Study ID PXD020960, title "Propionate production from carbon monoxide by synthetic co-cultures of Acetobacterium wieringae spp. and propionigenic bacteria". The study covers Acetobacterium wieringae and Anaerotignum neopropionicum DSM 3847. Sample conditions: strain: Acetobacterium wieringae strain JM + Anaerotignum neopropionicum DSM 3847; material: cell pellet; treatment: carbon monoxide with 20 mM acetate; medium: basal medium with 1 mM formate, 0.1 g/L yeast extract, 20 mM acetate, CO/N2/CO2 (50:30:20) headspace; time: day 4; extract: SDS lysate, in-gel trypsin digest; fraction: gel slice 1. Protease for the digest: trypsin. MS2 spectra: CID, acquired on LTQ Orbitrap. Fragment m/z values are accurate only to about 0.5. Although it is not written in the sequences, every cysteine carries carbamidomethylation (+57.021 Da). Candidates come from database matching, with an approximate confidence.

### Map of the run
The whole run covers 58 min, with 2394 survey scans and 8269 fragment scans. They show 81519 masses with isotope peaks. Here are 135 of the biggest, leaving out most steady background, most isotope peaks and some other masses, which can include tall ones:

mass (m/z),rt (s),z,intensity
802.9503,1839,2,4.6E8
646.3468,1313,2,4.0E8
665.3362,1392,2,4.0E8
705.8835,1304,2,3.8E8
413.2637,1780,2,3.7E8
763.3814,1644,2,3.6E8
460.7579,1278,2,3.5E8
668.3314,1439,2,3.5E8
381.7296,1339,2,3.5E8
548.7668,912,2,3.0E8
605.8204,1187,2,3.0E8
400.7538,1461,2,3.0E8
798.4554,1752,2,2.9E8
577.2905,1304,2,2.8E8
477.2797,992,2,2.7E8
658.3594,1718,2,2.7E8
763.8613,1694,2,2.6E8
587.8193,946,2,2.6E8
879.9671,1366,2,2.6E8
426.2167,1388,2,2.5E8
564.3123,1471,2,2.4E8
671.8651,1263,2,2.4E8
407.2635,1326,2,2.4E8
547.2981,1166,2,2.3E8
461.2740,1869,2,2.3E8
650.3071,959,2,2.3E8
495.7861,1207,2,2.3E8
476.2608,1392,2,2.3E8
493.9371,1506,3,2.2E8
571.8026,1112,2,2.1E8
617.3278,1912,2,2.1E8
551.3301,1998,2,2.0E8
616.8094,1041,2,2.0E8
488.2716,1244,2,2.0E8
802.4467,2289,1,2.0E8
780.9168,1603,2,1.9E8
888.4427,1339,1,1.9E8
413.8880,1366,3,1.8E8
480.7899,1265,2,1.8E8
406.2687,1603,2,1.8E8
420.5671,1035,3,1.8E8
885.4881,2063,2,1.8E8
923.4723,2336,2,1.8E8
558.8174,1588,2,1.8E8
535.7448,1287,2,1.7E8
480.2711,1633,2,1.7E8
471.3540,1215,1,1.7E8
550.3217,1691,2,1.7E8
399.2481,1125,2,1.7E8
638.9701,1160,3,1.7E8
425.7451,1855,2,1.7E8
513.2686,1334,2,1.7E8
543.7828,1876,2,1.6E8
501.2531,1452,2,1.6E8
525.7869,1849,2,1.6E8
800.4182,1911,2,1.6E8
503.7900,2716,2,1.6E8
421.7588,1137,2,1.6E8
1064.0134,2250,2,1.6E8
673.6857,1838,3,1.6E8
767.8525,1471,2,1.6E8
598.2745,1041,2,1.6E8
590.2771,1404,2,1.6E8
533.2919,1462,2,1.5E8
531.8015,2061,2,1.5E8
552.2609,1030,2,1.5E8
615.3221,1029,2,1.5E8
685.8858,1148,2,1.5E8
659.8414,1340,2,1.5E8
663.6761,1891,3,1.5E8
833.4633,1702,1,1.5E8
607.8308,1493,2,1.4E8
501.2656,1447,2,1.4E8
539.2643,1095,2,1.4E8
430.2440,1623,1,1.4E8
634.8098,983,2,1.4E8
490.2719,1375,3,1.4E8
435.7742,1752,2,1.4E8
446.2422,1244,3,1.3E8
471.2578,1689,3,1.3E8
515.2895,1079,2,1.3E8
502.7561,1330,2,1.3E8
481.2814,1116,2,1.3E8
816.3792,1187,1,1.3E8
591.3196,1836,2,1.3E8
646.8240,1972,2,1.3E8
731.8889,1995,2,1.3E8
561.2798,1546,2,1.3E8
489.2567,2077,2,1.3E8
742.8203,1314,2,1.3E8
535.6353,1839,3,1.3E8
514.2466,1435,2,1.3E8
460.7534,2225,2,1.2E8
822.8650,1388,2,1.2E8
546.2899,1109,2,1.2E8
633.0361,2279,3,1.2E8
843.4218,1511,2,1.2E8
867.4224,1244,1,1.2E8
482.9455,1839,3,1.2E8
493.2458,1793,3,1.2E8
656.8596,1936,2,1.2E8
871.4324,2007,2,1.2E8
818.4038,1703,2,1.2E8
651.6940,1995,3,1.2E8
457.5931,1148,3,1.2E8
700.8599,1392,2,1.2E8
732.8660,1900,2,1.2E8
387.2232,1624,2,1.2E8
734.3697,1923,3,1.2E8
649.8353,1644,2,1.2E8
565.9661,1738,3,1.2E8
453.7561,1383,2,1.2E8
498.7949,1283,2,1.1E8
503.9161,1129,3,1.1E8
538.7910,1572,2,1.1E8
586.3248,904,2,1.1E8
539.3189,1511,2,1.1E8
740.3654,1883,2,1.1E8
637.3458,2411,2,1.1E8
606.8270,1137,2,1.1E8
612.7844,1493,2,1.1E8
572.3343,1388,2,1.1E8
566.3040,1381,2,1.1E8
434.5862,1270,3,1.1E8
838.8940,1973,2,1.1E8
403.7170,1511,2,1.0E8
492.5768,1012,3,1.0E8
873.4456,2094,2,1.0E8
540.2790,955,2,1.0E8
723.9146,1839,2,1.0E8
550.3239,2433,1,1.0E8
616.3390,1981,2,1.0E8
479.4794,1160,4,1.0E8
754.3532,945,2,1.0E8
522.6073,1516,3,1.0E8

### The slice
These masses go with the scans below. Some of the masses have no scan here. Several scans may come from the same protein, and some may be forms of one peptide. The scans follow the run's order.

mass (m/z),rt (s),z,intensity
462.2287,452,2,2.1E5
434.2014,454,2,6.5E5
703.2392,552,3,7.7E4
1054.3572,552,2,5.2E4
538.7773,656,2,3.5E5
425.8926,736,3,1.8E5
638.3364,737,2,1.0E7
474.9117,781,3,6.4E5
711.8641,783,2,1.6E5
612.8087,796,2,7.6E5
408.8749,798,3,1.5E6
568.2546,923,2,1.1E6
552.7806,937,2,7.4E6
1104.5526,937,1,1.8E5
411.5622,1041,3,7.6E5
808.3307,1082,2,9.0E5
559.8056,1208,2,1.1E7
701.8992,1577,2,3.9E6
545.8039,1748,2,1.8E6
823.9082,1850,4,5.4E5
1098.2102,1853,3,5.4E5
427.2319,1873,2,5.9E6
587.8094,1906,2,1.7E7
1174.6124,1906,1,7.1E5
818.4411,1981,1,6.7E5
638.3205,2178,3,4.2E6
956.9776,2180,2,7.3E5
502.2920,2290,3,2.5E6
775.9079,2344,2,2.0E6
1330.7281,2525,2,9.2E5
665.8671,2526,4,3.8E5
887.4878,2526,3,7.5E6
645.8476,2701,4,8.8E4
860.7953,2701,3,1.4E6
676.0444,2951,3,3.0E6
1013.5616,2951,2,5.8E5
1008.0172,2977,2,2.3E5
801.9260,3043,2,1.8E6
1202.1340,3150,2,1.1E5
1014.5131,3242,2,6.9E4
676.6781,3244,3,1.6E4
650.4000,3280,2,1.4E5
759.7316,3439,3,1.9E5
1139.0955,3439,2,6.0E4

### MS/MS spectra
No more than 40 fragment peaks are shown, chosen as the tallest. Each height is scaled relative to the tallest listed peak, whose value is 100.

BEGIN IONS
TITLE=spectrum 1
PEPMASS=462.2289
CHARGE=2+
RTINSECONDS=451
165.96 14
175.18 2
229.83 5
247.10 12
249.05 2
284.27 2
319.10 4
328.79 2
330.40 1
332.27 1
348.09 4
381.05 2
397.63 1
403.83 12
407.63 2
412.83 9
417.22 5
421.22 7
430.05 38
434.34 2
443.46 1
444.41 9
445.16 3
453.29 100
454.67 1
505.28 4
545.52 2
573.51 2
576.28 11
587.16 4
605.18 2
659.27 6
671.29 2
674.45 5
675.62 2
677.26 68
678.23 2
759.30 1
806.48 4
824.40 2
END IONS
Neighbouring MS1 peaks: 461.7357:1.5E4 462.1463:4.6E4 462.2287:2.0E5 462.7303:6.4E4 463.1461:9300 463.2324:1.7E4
Peak annotations:
319.10 → y(3) +ATK
505.28 → y(5) +AD
576.28 → y(6) +A
677.26 → y(7) +T
412.83 → y(8)++ +M[Oxidation]
247.10 → b(2) +VM[Oxidation]
348.09 → b(3) +T
417.22 → y(4)-NH3
806.48 → y(8)-H2O
403.83 → y(8)-H2O++
587.16 → b(6)-H2O
453.29 → precursor-H2O++
678.23 → y(7) 13C
Possible sequences:
* VM[Oxidation]TAADATK - 99%

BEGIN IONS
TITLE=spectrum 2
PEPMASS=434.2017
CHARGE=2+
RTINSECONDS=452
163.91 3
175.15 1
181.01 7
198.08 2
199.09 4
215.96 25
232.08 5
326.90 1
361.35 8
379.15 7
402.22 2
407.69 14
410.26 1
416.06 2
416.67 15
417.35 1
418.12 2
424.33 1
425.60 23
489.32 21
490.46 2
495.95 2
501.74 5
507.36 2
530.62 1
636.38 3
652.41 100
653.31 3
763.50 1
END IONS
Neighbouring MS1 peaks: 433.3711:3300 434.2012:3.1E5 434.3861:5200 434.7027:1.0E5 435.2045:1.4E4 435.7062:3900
Peak annotations:
232.08 → y(2) +GR
361.35 → y(3) +E
489.32 → y(4) +Q
652.41 → y(5) +Y
215.96 → b(2) +SQ
379.15 → b(3) +Y
507.36 → b(4) +Q
636.38 → b(5) +E
198.08 → b(2)-H2O
199.09 → b(2)-NH3
425.60 → precursor-H2O++
490.46 → y(4) 13C
653.31 → y(5) 13C
Possible sequences:
* SQYQEGR - 99%

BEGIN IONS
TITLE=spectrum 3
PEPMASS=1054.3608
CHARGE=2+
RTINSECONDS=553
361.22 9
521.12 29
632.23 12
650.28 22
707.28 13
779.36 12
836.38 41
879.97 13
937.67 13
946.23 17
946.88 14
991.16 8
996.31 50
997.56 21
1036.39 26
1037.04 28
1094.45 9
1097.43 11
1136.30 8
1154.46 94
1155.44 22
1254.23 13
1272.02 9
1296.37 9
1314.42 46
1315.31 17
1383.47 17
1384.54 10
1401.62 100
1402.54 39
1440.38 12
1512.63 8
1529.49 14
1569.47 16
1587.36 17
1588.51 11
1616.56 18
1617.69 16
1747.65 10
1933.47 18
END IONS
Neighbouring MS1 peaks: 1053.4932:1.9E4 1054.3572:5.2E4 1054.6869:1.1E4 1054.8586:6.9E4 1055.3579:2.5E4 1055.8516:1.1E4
Peak annotations:
361.22 → y(3) +ADR
521.12 → y(4) +C
650.28 → y(5) +E
779.36 → y(6) +E
836.38 → y(7) +G
996.31 → y(8) +C
1097.43 → y(9) +T
1154.46 → y(10) +G
1314.42 → y(11) +C
1401.62 → y(12) +S
1529.49 → y(13) +Q
1616.56 → y(14) +S
946.23 → y(16)++ +DC
707.28 → b(6)
1587.36 → b(14)
1747.65 → b(15) +C
1933.47 → b(17) +AD
632.23 → y(5)-H2O
1136.30 → y(10)-H2O
1296.37 → y(11)-H2O
1383.47 → y(12)-H2O
1512.63 → y(13)-NH3
879.97 → y(15)-H2O++
1094.45 → b(10)-H2O
1254.23 → b(11)-H2O
1440.38 → b(13)-H2O
1569.47 → b(14)-H2O
1155.44 → y(10) 13C
1315.31 → y(11) 13C
1384.54 → y(12)-H2O 13C
1402.54 → y(12) 13C
1588.51 → b(14) 13C
1617.69 → y(14) 13C
Possible sequences:
* SEDCSQSCGTCGEECADR - 99%

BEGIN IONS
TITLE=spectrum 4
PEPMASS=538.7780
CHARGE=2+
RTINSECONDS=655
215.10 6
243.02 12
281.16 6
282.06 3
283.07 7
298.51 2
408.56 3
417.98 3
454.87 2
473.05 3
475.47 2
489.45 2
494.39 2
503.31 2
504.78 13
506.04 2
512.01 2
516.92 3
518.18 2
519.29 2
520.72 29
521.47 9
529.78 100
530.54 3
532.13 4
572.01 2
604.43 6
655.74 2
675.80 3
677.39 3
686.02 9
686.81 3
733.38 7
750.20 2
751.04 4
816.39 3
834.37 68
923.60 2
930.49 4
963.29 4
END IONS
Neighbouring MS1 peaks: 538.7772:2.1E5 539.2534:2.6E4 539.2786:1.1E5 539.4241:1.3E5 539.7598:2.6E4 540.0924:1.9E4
Peak annotations:
604.43 → y(5)
733.38 → y(6) +E
834.37 → y(7) +T
963.29 → y(8) +E
243.02 → b(2) +IE
473.05 → b(4) +TE
930.49 → b(8)
816.39 → y(7)-H2O
215.10 → a(2)
529.78 → precursor-H2O++
Possible sequences:
* IETETQVEK - 99%

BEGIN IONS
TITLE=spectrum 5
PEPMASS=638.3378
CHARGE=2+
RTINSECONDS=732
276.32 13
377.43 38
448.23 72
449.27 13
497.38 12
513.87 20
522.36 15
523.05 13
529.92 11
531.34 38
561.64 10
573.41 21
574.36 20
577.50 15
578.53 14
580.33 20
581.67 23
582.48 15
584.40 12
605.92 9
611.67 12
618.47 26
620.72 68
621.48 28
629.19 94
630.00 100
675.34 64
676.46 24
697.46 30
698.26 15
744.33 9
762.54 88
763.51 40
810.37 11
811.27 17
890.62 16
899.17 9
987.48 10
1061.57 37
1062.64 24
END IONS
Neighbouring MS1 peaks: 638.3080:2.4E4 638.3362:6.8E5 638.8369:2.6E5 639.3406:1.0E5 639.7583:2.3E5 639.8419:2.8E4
Peak annotations:
276.32 → y(2) +TR
377.43 → y(3) +T
448.23 → y(4) +A
561.64 → y(5) +I
618.47 → y(6) +G
675.34 → y(7) +G
762.54 → y(8) +S
890.62 → y(9) +Q
1061.57 → y(11) +GN
531.34 → y(11)++
987.48 → y(10)-NH3
497.38 → b(5)-NH3
584.40 → b(6)-NH3
697.46 → b(8)-H2O
810.37 → b(9)-H2O
629.19 → precursor-H2O++
449.27 → y(4) 13C
676.46 → y(7) 13C
698.26 → b(8)-H2O 13C
763.51 → y(8) 13C
1062.64 → y(11) 13C
Possible sequences:
* LTGNQSGGIATTR - 99%

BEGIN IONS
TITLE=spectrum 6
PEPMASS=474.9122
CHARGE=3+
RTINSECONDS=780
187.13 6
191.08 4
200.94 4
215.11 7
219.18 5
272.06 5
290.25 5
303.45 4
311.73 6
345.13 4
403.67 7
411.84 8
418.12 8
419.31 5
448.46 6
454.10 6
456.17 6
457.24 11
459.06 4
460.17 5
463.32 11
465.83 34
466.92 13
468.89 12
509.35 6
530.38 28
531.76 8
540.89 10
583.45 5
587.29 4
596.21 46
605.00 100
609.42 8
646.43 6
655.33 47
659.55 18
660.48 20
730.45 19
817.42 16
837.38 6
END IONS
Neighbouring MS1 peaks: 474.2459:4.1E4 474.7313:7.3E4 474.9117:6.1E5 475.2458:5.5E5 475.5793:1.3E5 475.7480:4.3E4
Peak annotations:
509.35 → y(4)
411.84 → y(7)++ +AEI
540.89 → y(9)++ +EE
605.00 → y(10)++ +Q
655.33 → y(11)++ +T
215.11 → b(2) +IT
531.76 → y(9)-H2O++
468.89 → precursor-H2O+++
Possible sequences:
* ITQEEAEIHPQK - 99%

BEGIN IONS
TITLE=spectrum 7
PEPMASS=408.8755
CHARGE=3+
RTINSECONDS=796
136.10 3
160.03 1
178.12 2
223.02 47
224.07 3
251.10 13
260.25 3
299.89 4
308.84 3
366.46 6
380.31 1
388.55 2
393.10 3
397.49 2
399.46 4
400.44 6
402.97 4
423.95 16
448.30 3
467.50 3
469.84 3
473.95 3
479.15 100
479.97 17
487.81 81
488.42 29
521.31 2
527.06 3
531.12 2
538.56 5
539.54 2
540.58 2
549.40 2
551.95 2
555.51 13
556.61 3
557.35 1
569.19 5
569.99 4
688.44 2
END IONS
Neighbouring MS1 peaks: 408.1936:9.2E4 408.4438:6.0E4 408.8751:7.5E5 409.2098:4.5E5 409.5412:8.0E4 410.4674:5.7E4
Peak annotations:
308.84 → y(5)++
366.46 → y(6)++ +D
423.95 → y(7)++ +D
487.81 → y(8)++ +Q
251.10 → b(2) +SY
223.02 → a(2)
479.15 → y(8)-H2O++ or y(8)-NH3++
402.97 → precursor-H2O+++
136.10 → immonium Y
Possible sequences:
* SYQDDEVIKK - 99%

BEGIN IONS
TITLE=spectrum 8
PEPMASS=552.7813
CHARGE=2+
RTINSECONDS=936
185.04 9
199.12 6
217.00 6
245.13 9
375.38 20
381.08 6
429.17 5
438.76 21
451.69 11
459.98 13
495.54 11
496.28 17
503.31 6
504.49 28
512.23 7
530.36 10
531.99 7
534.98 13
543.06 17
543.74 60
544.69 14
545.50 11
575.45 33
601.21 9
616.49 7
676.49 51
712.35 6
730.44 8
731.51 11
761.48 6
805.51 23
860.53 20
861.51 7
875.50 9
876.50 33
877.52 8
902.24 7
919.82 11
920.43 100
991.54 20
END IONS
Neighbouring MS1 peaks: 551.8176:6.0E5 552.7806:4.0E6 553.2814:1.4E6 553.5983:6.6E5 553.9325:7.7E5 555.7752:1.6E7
Peak annotations:
375.38 → y(3) +SLR
504.49 → y(4) +E
575.45 → y(5) +A
676.49 → y(6) +T
805.51 → y(7) +E
920.43 → y(8) +D
991.54 → y(9) +A
496.28 → y(9)++
429.17 → b(4)
530.36 → b(5) +T
730.44 → b(7) +AE
512.23 → b(5)-H2O
712.35 → b(7)-H2O
543.74 → precursor-H2O++
Possible sequences:
* IADETAESLR - 99%

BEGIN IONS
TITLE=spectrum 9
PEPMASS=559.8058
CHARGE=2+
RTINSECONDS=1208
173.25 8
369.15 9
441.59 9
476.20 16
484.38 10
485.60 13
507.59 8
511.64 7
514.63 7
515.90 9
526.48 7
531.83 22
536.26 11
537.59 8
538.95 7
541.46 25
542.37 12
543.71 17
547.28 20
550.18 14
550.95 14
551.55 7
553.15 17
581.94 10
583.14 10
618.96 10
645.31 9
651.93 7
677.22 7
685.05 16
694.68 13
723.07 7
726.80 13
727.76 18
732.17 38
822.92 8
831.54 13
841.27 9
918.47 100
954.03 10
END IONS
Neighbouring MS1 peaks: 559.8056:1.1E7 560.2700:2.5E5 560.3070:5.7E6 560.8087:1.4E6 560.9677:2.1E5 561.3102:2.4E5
Peak annotations:
645.31 → y(6)
732.17 → y(7) +S
831.54 → y(8) +V
918.47 → y(9) +S
369.15 → b(4)-H2O
841.27 → b(9)-H2O
173.25 → a(2)
550.95 → precursor-H2O++
Possible sequences:
* SISVSNAAELK - 99%

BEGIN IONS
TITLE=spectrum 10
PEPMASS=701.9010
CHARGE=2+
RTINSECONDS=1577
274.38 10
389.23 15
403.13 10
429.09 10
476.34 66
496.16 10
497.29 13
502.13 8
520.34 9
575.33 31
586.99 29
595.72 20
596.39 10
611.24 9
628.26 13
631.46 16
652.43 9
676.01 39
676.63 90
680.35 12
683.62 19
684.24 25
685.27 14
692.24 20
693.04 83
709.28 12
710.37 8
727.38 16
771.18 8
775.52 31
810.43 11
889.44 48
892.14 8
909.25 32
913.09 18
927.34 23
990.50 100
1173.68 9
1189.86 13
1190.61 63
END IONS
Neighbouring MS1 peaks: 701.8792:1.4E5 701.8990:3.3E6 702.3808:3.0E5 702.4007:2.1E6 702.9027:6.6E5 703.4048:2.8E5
Peak annotations:
389.23 → y(4)
476.34 → y(5) +S
575.33 → y(6) +V
676.63 → y(7) +T
775.52 → y(8) +V
889.44 → y(9) +N
990.50 → y(10) +T
1190.61 → y(12) +SI
595.72 → y(12)++
652.43 → y(13)++ +L
628.26 → b(6)
727.38 → b(7) +V
927.34 → b(9) +TV
1173.68 → y(12)-NH3
586.99 → y(12)-H2O++
611.24 → b(6)-NH3
709.28 → b(7)-H2O
810.43 → b(8)-H2O
496.16 → b(5)-H2O or y(10)++
693.04 → precursor-H2O++
Possible sequences:
* VLSITNVTVSGNAK - 99%

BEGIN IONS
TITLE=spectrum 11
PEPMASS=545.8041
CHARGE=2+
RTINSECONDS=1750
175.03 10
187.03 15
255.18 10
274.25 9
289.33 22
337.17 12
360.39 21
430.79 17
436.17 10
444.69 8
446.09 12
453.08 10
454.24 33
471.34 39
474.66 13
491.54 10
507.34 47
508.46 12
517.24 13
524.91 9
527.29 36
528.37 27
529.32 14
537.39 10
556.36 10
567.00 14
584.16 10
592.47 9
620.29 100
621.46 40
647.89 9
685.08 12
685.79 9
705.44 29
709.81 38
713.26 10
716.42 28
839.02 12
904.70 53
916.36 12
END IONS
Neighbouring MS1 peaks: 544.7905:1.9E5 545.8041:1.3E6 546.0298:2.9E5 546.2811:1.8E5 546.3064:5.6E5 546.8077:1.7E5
Peak annotations:
175.03 → y(1) +R
289.33 → y(2) +N
360.39 → y(3) +A
507.34 → y(4) +F
620.29 → y(5) +I
904.70 → y(8) +GNI
187.03 → b(2) +SV
471.34 → b(5) +GNI
716.42 → y(6)-NH3
454.24 → b(5)-NH3
508.46 → y(4) 13C
621.46 → y(5) 13C
Possible sequences:
* SVGNIIFANR - 99%

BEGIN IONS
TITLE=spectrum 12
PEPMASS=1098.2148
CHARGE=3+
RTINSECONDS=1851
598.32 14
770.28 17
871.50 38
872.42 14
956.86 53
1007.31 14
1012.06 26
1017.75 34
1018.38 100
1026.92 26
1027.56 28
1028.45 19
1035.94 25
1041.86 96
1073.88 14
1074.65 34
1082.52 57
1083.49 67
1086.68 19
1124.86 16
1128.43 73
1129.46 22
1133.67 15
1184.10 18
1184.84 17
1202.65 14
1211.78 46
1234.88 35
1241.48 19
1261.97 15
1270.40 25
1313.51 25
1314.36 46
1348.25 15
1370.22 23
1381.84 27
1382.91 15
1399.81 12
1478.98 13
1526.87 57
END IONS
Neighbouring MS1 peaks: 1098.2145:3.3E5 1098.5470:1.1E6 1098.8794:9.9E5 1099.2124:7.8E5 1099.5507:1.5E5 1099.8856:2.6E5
Peak annotations:
598.32 → y(4)
770.28 → y(6) +TA
871.50 → y(7) +T
1027.56 → y(9) +GV
1128.43 → y(10) +T
1241.48 → y(11) +I
1399.81 → y(13) +GT
956.86 → y(18)++
1007.31 → y(19)++ +T
1184.10 → y(22)++ +RPT
1234.88 → y(23)++ +T
1270.40 → y(24)++ +A
1313.51 → y(25)++ +S
1370.22 → y(26)++ +L
1041.86 → y(30)+++
1082.52 → b(11)
1381.84 → b(14) +PTT
1026.92 → b(21)++
1083.49 → b(22)++ +I
1133.67 → b(23)++ +T
1211.78 → b(25)++ +GV
1348.25 → b(28)++ +TTA
1202.65 → b(25)-H2O++
1017.75 → b(21)-H2O++ or y(29)+++
1261.97 → b(26)++ or y(24)-NH3++
1028.45 → y(9) 13C
1129.46 → y(10) 13C
1382.91 → b(14) 13C
Possible sequences:
* AVAPTNLSATRPTTPANDDGTITGVTTAMEYR - 99%

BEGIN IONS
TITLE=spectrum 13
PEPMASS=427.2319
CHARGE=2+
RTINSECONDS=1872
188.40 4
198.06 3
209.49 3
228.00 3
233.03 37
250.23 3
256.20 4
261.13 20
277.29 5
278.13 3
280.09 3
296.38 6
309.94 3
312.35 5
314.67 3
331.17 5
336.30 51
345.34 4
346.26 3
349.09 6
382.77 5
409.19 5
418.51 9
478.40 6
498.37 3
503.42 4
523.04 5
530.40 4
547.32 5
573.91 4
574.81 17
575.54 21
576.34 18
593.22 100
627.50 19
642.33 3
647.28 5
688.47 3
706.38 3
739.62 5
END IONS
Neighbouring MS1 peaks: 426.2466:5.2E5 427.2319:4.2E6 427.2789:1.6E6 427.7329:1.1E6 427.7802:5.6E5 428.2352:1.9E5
Peak annotations:
331.17 → y(3) +GVR
593.22 → y(5) +DF
706.38 → y(6) +I
261.13 → b(2) +FI
256.20 → y(2)-H2O
688.47 → y(6)-H2O
233.03 → a(2)
418.51 → precursor-H2O++
Possible sequences:
* FIDFGVR - 75%

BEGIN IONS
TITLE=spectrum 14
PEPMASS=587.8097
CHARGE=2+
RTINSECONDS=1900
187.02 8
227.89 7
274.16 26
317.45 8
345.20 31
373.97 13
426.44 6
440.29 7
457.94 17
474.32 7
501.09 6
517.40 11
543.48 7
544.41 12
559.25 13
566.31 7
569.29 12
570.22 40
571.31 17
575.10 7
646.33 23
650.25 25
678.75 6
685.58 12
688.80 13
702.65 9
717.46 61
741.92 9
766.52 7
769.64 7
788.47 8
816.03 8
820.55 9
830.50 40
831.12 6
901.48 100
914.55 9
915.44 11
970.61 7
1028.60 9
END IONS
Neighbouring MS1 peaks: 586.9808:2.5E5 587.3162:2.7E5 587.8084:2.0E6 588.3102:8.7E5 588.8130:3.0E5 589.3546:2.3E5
Peak annotations:
517.40 → y(5)
646.33 → y(6) +E
717.46 → y(7) +A
830.50 → y(8) +I
901.48 → y(9) +A
544.41 → y(10)++ +W
274.16 → b(2) +SW
345.20 → b(3) +A
915.44 → b(9)
1028.60 → b(10) +L
440.29 → b(4)-H2O
Possible sequences:
* SWAIAEEAGLK - 99%

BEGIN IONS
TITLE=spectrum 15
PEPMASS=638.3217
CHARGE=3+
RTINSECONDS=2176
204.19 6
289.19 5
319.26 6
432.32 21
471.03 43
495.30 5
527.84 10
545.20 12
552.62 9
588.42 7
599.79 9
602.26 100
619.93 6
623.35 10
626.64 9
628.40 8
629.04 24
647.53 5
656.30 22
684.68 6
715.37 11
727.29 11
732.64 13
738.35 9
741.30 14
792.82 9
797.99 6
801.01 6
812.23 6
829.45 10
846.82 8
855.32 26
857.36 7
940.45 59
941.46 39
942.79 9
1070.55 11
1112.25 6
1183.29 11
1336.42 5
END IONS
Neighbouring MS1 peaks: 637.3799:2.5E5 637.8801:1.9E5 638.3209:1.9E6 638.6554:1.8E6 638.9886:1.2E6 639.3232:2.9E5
Peak annotations:
204.19 → y(2) +GK
319.26 → y(3) +D
545.20 → y(5) +LL
602.26 → y(6) +G
715.37 → y(7) +L
829.45 → y(8) +N
495.30 → y(9)++ +C
552.62 → y(10)++ +D
588.42 → y(11)++ +A
727.29 → y(13)++ +YD
801.01 → y(14)++ +F
857.36 → y(15)++ +L
623.35 → b(5)
738.35 → b(6) +D
599.79 → b(10)++
656.30 → b(11)++ +L
684.68 → b(12)++ +G
741.30 → b(13)++ +L
797.99 → b(14)++ +L
855.32 → b(15)++ +D
432.32 → y(4) or a(4)
732.64 → b(13)-H2O++ or b(13)-NH3++
Possible sequences:
* AKLFYDADCNLGLLDGK - 99%

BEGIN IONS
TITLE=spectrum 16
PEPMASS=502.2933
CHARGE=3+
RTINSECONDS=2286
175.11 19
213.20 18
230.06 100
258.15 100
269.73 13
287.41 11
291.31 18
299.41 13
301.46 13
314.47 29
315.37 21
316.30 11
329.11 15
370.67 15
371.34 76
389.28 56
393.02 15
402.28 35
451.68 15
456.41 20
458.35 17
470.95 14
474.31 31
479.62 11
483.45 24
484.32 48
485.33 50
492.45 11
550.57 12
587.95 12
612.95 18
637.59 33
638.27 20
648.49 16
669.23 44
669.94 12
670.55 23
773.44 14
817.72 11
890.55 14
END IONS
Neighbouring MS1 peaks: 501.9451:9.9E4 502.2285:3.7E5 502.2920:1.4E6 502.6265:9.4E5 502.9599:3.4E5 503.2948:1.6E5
Peak annotations: nothing assigned
Possible sequences: no reliable match

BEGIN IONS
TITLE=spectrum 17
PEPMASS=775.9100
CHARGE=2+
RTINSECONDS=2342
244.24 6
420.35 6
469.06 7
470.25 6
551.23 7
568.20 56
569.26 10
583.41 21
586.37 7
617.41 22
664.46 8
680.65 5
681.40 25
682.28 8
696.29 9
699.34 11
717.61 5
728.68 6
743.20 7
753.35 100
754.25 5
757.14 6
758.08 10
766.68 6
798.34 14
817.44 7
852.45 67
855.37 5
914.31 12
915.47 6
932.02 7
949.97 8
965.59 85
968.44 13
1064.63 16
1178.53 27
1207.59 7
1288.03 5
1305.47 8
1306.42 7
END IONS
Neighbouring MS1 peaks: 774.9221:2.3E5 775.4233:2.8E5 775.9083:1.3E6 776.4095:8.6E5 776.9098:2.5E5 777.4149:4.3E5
Peak annotations:
420.35 → y(4)
583.41 → y(5) +Y
696.29 → y(6) +L
753.35 → y(7) +G
852.45 → y(8) +V
965.59 → y(9) +I
1064.63 → y(10) +V
1178.53 → y(11) +N
586.37 → b(6)
699.34 → b(7) +I
798.34 → b(8) +V
855.37 → b(9) +G
968.44 → b(10) +L
469.06 → b(5)-H2O
568.20 → b(6)-H2O
681.40 → b(7)-H2O
754.25 → y(7) 13C
Possible sequences:
* ESGVNVIVGLYEGSK - 99%

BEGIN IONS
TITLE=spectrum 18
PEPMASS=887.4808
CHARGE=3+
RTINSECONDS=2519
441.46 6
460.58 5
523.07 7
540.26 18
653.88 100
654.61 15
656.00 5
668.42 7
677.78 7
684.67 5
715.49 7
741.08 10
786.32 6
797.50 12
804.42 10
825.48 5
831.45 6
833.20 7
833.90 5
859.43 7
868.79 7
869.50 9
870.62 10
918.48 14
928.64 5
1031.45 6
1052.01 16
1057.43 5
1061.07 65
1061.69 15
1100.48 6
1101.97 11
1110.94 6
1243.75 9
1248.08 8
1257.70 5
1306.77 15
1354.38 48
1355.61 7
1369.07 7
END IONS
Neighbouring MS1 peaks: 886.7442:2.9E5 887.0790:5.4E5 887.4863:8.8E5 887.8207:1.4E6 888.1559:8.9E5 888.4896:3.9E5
Peak annotations:
715.49 → y(6)
928.64 → y(8) +VN
1306.77 → y(12)
653.88 → y(12)++
918.48 → y(17)++
1061.07 → y(20)++ +PTS
1110.94 → y(21)++ +V
540.26 → b(6)
825.48 → b(9) +PTS
677.78 → b(14)++
831.45 → b(17)++ +PPI
1243.75 → b(25)++
804.42 → y(15)-H2O++
1052.01 → y(20)-H2O++
1257.70 → y(24)-H2O++
797.50 → a(9)
1101.97 → y(21)-H2O++ or y(21)-NH3++
Possible sequences:
* GAVNVVPTSPLFTAPPIAVNTNEPVR - 90%

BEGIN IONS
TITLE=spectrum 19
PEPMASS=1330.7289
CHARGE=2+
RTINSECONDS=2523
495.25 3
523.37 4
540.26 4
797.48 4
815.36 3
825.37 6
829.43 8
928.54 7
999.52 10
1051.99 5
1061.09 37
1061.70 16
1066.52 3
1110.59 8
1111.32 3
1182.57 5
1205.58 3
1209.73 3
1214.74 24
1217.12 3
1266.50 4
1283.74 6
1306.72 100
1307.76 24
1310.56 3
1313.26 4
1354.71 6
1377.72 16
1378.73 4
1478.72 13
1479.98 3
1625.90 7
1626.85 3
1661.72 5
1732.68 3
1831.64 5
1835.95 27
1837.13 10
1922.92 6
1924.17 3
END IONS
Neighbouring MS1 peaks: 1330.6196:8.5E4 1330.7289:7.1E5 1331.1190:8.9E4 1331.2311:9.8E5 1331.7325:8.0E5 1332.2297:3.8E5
Same neutral mass as scan 18, at another charge and at about the same time. The peaks in common include that scan's b(6), b(9), y(8), y(12), y(20)++ and y(21)++.
Peak annotations:
829.43 → y(7)
928.54 → y(8) +V
999.52 → y(9) +A
1209.73 → y(11) +PI
1306.72 → y(12) +P
1377.72 → y(13) +A
1478.72 → y(14) +T
1625.90 → y(15) +F
1835.95 → y(17) +PL
1922.92 → y(18) +S
1061.09 → y(20)++ +PT
1110.59 → y(21)++ +V
1217.12 → y(23)++ +NV
540.26 → b(6)
825.37 → b(9) +PTS
1182.57 → b(12) +PLF
1283.74 → b(13) +T
1354.71 → b(14) +A
523.37 → b(6)-NH3
797.48 → a(9)
1307.76 → y(12) 13C
1378.73 → y(13) 13C
1626.85 → y(15) 13C
1837.13 → y(17) 13C
Possible sequences:
* GAVNVVPTSPLFTAPPIAVNTNEPVR - 99%

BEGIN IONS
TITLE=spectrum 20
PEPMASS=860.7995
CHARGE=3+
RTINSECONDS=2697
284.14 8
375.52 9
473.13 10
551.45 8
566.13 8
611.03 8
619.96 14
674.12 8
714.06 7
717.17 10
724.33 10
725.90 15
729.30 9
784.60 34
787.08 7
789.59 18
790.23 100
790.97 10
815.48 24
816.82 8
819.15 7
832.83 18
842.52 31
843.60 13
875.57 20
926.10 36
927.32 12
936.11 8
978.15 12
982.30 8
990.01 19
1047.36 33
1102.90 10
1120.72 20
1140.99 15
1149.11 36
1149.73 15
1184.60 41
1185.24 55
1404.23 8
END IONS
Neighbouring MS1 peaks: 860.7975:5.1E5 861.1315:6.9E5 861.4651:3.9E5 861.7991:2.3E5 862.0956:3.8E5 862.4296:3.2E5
Peak annotations:
551.45 → y(10)++
619.96 → y(11)++ +H
725.90 → y(13)++ +VI
819.15 → y(15)++ +DA
875.57 → y(16)++ +L
926.10 → y(17)++ +T
990.01 → y(18)++ +Q
1047.36 → y(19)++ +N
1120.72 → y(20)++ +F
1149.11 → y(21)++ +G
1184.60 → y(22)++ +A
790.23 → y(22)+++
284.14 → b(3) +VIA
717.17 → y(13)-H2O++
473.13 → y(4)-NH3 or b(9)++
Possible sequences:
* VIAGFNQTLDAVIHPINEASETLK - 90%

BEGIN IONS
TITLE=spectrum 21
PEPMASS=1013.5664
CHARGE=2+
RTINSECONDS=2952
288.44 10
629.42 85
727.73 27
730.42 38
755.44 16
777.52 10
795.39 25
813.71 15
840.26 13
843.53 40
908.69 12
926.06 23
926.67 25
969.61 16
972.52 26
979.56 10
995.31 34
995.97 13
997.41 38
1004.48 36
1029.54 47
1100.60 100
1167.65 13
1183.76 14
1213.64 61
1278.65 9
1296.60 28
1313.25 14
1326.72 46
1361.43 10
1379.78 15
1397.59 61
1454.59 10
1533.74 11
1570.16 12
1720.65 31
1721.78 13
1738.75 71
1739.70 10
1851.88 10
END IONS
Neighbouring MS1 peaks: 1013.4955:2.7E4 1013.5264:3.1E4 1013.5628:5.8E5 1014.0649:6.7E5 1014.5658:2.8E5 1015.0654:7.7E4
Peak annotations:
288.44 → y(2) +LR
629.42 → y(5) +PED
730.42 → y(6) +T
843.53 → y(7) +L
972.52 → y(8) +E
1029.54 → y(9) +G
1100.60 → y(10) +A
1213.64 → y(11) +L
1326.72 → y(12) +L
1454.59 → y(13) +K
1570.16 → y(14) +D
813.71 → b(7)
926.67 → b(8) +L
997.41 → b(9) +A
1183.76 → b(11) +GE
1296.60 → b(12) +L
1397.59 → b(13) +T
1738.75 → b(16) +PED
1851.88 → b(17) +L
795.39 → b(7)-H2O
908.69 → b(8)-H2O
979.56 → b(9)-H2O
1278.65 → b(12)-H2O
1379.78 → b(13)-H2O
969.61 → a(9)
1004.48 → precursor-H2O++
1739.70 → b(16) 13C
Possible sequences:
* ELTLDKLLAGELTPEDLR - 90%

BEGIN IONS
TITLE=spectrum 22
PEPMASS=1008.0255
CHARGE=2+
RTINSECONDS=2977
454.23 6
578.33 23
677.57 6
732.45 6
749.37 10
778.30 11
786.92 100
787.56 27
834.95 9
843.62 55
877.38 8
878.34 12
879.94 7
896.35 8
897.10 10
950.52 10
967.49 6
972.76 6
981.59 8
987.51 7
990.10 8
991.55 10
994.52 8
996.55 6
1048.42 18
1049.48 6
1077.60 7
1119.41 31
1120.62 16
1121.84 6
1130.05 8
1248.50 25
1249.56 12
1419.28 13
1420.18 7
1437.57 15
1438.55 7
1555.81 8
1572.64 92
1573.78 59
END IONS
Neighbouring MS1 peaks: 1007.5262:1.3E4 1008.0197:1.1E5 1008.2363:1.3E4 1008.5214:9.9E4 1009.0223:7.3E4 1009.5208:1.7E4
Peak annotations:
578.33 → y(5)
877.38 → y(8) +SLV
991.55 → y(9) +N
1048.42 → y(10) +G
1119.41 → y(11) +A
1248.50 → y(12) +E
1572.64 → y(15) +PNL
786.92 → y(15)++
843.62 → y(16)++ +L
896.35 → b(8)
967.49 → b(9) +A
1437.57 → b(14)
897.10 → b(17)++ +FAH
1555.81 → y(15)-NH3
749.37 → b(7)-H2O
878.34 → b(8)-H2O
950.52 → b(9)-NH3
996.55 → a(10)
1049.48 → y(10) 13C
1249.56 → y(12) 13C
1438.55 → b(14) 13C
1573.78 → y(15) 13C
Possible sequences:
* ESILPNLEAGNSLVFAHGF - 90%

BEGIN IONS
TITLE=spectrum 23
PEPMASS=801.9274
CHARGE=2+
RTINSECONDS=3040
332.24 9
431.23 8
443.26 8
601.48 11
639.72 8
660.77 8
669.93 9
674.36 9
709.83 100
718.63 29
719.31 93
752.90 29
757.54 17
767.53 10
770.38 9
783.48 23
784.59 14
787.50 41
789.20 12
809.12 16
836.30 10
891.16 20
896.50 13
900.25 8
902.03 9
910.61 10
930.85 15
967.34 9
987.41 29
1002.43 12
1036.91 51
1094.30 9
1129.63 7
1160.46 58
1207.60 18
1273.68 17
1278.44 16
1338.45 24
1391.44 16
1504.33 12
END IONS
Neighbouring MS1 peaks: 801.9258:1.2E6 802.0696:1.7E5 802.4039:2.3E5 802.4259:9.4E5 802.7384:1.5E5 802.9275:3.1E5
Compared with scan 22, the neutral mass is about 412.20 Da lighter. The peaks in common include that scan's b(8) and b(9). Shifted by that mass: scan 22's y(12) to 836.30 (y(8) here), y(15) to 1160.46 (y(11) here).
Peak annotations:
836.30 → y(8)
1160.46 → y(11) +PNL
1273.68 → y(12) +L
443.26 → b(4)
767.53 → b(7) +PNL
896.50 → b(8) +E
967.34 → b(9) +A
1338.45 → b(13)
1207.60 → b(12)-H2O
Possible sequences:
* ESILPNLEAGNSLVF - 85%

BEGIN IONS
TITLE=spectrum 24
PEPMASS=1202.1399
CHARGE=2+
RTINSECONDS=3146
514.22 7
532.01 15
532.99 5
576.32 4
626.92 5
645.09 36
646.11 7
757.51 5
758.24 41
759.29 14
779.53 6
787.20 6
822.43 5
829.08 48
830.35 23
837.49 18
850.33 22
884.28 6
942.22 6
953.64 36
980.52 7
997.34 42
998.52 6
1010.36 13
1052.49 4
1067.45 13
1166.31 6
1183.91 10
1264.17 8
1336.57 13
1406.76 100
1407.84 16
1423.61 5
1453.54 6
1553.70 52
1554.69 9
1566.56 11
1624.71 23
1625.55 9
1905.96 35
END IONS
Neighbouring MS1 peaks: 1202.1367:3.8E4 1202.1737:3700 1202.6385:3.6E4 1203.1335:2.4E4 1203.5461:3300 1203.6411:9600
Peak annotations: nothing assigned
Possible sequences: no peptide assigned

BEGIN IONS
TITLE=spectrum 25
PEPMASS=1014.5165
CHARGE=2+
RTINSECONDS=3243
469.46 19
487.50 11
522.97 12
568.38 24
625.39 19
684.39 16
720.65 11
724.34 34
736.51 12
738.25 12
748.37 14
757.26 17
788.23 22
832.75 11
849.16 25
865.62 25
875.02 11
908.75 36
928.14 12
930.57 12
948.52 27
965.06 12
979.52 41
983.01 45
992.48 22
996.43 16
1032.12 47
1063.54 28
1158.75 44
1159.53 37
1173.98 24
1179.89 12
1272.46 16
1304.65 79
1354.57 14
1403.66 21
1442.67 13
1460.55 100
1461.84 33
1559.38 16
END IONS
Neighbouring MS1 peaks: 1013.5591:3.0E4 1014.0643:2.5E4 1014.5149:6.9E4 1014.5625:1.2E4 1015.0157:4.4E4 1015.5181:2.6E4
Peak annotations:
748.37 → y(6)
948.52 → y(8) +VT
1063.54 → y(9) +D
1304.65 → y(11) +IQ
1403.66 → y(12) +V
1460.55 → y(13) +G
865.62 → y(16)++ +GLV
469.46 → b(5)
568.38 → b(6) +V
625.39 → b(7) +G
724.34 → b(8) +V
1179.89 → b(12)
930.57 → y(8)-H2O
1442.67 → y(13)-H2O
Possible sequences:
* SPNGLVGVIQDVTDDIEEK - 99%

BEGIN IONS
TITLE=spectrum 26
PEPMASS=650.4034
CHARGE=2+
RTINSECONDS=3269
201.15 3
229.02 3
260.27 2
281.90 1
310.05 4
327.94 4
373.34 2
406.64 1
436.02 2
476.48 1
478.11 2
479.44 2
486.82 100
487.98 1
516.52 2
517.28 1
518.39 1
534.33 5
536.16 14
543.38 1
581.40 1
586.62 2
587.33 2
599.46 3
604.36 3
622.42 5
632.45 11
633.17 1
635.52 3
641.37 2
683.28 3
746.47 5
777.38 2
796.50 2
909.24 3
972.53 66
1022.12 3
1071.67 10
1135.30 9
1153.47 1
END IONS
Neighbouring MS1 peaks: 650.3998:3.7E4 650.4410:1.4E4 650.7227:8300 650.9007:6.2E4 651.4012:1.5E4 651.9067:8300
Peak annotations:
373.34 → y(3) +LLK
599.46 → y(5) +LL
746.47 → y(6) +F
972.53 → y(8) +PE
486.82 → y(8)++
1071.67 → y(9) +V
229.02 → b(2) +EV
327.94 → b(3) +V
310.05 → b(3)-H2O
536.16 → b(5)-H2O
683.28 → b(6)-H2O
201.15 → a(2)
Possible sequences:
* EVVPEFLLLLK - 99%

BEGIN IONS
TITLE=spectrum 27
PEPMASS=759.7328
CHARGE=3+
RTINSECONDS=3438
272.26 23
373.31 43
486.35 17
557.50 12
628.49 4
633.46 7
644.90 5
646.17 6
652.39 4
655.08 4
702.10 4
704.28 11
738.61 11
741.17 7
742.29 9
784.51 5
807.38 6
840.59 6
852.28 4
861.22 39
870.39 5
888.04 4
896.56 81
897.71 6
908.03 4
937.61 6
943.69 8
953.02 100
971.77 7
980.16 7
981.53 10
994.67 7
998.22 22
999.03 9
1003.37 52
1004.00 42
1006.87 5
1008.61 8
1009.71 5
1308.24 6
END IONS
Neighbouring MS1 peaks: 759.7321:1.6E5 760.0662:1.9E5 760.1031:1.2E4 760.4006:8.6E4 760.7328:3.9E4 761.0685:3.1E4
Peak annotations:
272.26 → y(2) +PR
373.31 → y(3) +T
486.35 → y(4) +I
557.50 → y(5) +A
628.49 → y(6) +A
971.77 → y(19)++
784.51 → b(7)
655.08 → b(13)++
704.28 → b(14)++ +V
861.22 → b(17)++ +IEA
896.56 → b(18)++ +A
953.02 → b(19)++ +I
1003.37 → b(20)++ +T
738.61 → y(15)-H2O++
840.59 → y(17)-H2O++
998.22 → y(20)-H2O++
981.53 → b(9)-NH3
994.67 → b(20)-H2O++
Possible sequences:
* TYAEDGFTLPAAAVIEAAITPR - 99%

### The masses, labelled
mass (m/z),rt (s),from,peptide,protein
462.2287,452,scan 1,VM[Oxidation]TAADATK,ilvC
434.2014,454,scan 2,SQYQEGR,ilvC
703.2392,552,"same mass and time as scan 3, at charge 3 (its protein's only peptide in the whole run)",SEDCSQSCGTCGEECADR,Iron-sulfur cluster carrier protein (A0ABY6HBY4) (rests on one peptide)
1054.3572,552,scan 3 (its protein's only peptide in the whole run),SEDCSQSCGTCGEECADR,Iron-sulfur cluster carrier protein (A0ABY6HBY4) (rests on one peptide)
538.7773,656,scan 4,IETETQVEK,ilvC
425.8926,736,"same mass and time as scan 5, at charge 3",LTGNQSGGIATTR,"Endo-1,4-beta-xylanase A (A0A136WAY2)"
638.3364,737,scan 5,LTGNQSGGIATTR,"Endo-1,4-beta-xylanase A (A0A136WAY2)"
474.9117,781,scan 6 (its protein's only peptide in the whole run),ITQEEAEIHPQK,Serine/threonine phosphatase stp (A0A1F2PIK3) (rests on one peptide)
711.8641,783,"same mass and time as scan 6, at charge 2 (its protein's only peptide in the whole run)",ITQEEAEIHPQK,Serine/threonine phosphatase stp (A0A1F2PIK3) (rests on one peptide)
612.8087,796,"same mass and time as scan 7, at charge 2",SYQDDEVIKK,HAMP domain-containing protein (A0A5D0WIV4)
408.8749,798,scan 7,SYQDDEVIKK,HAMP domain-containing protein (A0A5D0WIV4)
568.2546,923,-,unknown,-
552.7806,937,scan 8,IADETAESLR,HAMP domain-containing protein (A0A5D0WIV4)
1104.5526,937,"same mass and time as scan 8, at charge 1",IADETAESLR,HAMP domain-containing protein (A0A5D0WIV4)
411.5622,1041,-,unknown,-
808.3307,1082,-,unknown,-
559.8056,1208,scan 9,SISVSNAAELK,"Endo-1,4-beta-xylanase A (A0A136WAY2)"
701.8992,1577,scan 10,VLSITNVTVSGNAK,"Endo-1,4-beta-xylanase A (A0A136WAY2)"
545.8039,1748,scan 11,SVGNIIFANR,HAMP domain-containing protein (A0A5D0WIV4)
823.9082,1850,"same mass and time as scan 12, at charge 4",AVAPTNLSATRPTTPANDDGTITGVTTAMEYR,"Endo-1,4-beta-xylanase A (A0A136WAY2)"
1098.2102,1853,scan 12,AVAPTNLSATRPTTPANDDGTITGVTTAMEYR,"Endo-1,4-beta-xylanase A (A0A136WAY2)"
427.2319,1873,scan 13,FIDFGVR (uncertain),"Endo-1,4-beta-xylanase A (A0A136WAY2), if the peptide is right"
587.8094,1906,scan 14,SWAIAEEAGLK,ilvC
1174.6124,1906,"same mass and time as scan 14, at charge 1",SWAIAEEAGLK,ilvC
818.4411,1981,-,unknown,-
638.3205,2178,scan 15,AKLFYDADCNLGLLDGK,ilvC
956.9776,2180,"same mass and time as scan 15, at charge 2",AKLFYDADCNLGLLDGK,ilvC
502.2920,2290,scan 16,unknown,-
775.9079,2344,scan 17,ESGVNVIVGLYEGSK,ilvC
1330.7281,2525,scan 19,GAVNVVPTSPLFTAPPIAVNTNEPVR,"Endo-1,4-beta-xylanase A (A0A136WAY2)"
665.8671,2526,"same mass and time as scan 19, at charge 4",GAVNVVPTSPLFTAPPIAVNTNEPVR,"Endo-1,4-beta-xylanase A (A0A136WAY2)"
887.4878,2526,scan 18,GAVNVVPTSPLFTAPPIAVNTNEPVR,"Endo-1,4-beta-xylanase A (A0A136WAY2)"
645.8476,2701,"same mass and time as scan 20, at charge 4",VIAGFNQTLDAVIHPINEASETLK,HAMP domain-containing protein (A0A5D0WIV4)
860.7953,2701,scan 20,VIAGFNQTLDAVIHPINEASETLK,HAMP domain-containing protein (A0A5D0WIV4)
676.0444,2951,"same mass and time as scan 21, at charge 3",ELTLDKLLAGELTPEDLR,pduE
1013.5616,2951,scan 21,ELTLDKLLAGELTPEDLR,pduE
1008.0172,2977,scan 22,ESILPNLEAGNSLVFAHGF,ilvC
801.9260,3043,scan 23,ESILPNLEAGNSLVF,ilvC
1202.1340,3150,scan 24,unknown,-
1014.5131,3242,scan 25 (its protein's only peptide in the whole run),SPNGLVGVIQDVTDDIEEK,Bifunctional diguanylate cyclase/phosphodiesterase (A0A5D0WHF8) (rests on one peptide)
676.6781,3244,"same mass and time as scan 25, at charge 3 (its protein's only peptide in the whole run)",SPNGLVGVIQDVTDDIEEK,Bifunctional diguanylate cyclase/phosphodiesterase (A0A5D0WHF8) (rests on one peptide)
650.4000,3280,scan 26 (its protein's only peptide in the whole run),EVVPEFLLLLK,htpG (rests on one peptide)
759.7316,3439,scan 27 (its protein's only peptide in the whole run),TYAEDGFTLPAAAVIEAAITPR,Aminotransferase (A0A5D0WI48) (rests on one peptide)
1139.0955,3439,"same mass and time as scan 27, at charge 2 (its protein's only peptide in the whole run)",TYAEDGFTLPAAAVIEAAITPR,Aminotransferase (A0A5D0WI48) (rests on one peptide)

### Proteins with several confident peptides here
- Scans 1, 2, 4, 14, 15, 17, 22 and 23: 8 peptides of Ketol-acid reductoisomerase (NADP(+)) (ilvC, A0A1F2PJ06). These scans cover residues 2-18, 38-72, 92-110, 139-145 and 308-316 of its 330 residues.
- Scans 5, 9, 10, 12, 18 and 19: 5 peptides of Endo-1,4-beta-xylanase A (xynA1_11, A0A136WAY2, Anaerotignum neopropionicum). These scans cover residues 439-449, 565-590, 745-776, 921-934 and 1009-1021 of its 1477 residues. Scan 13 may belong here too.
- Scans 7, 8, 11 and 20: 4 peptides of HAMP domain-containing protein (FXB42_14350, A0A5D0WIV4). These scans cover residues 53-62, 203-212, 591-614 and 863-872 of its 983 residues.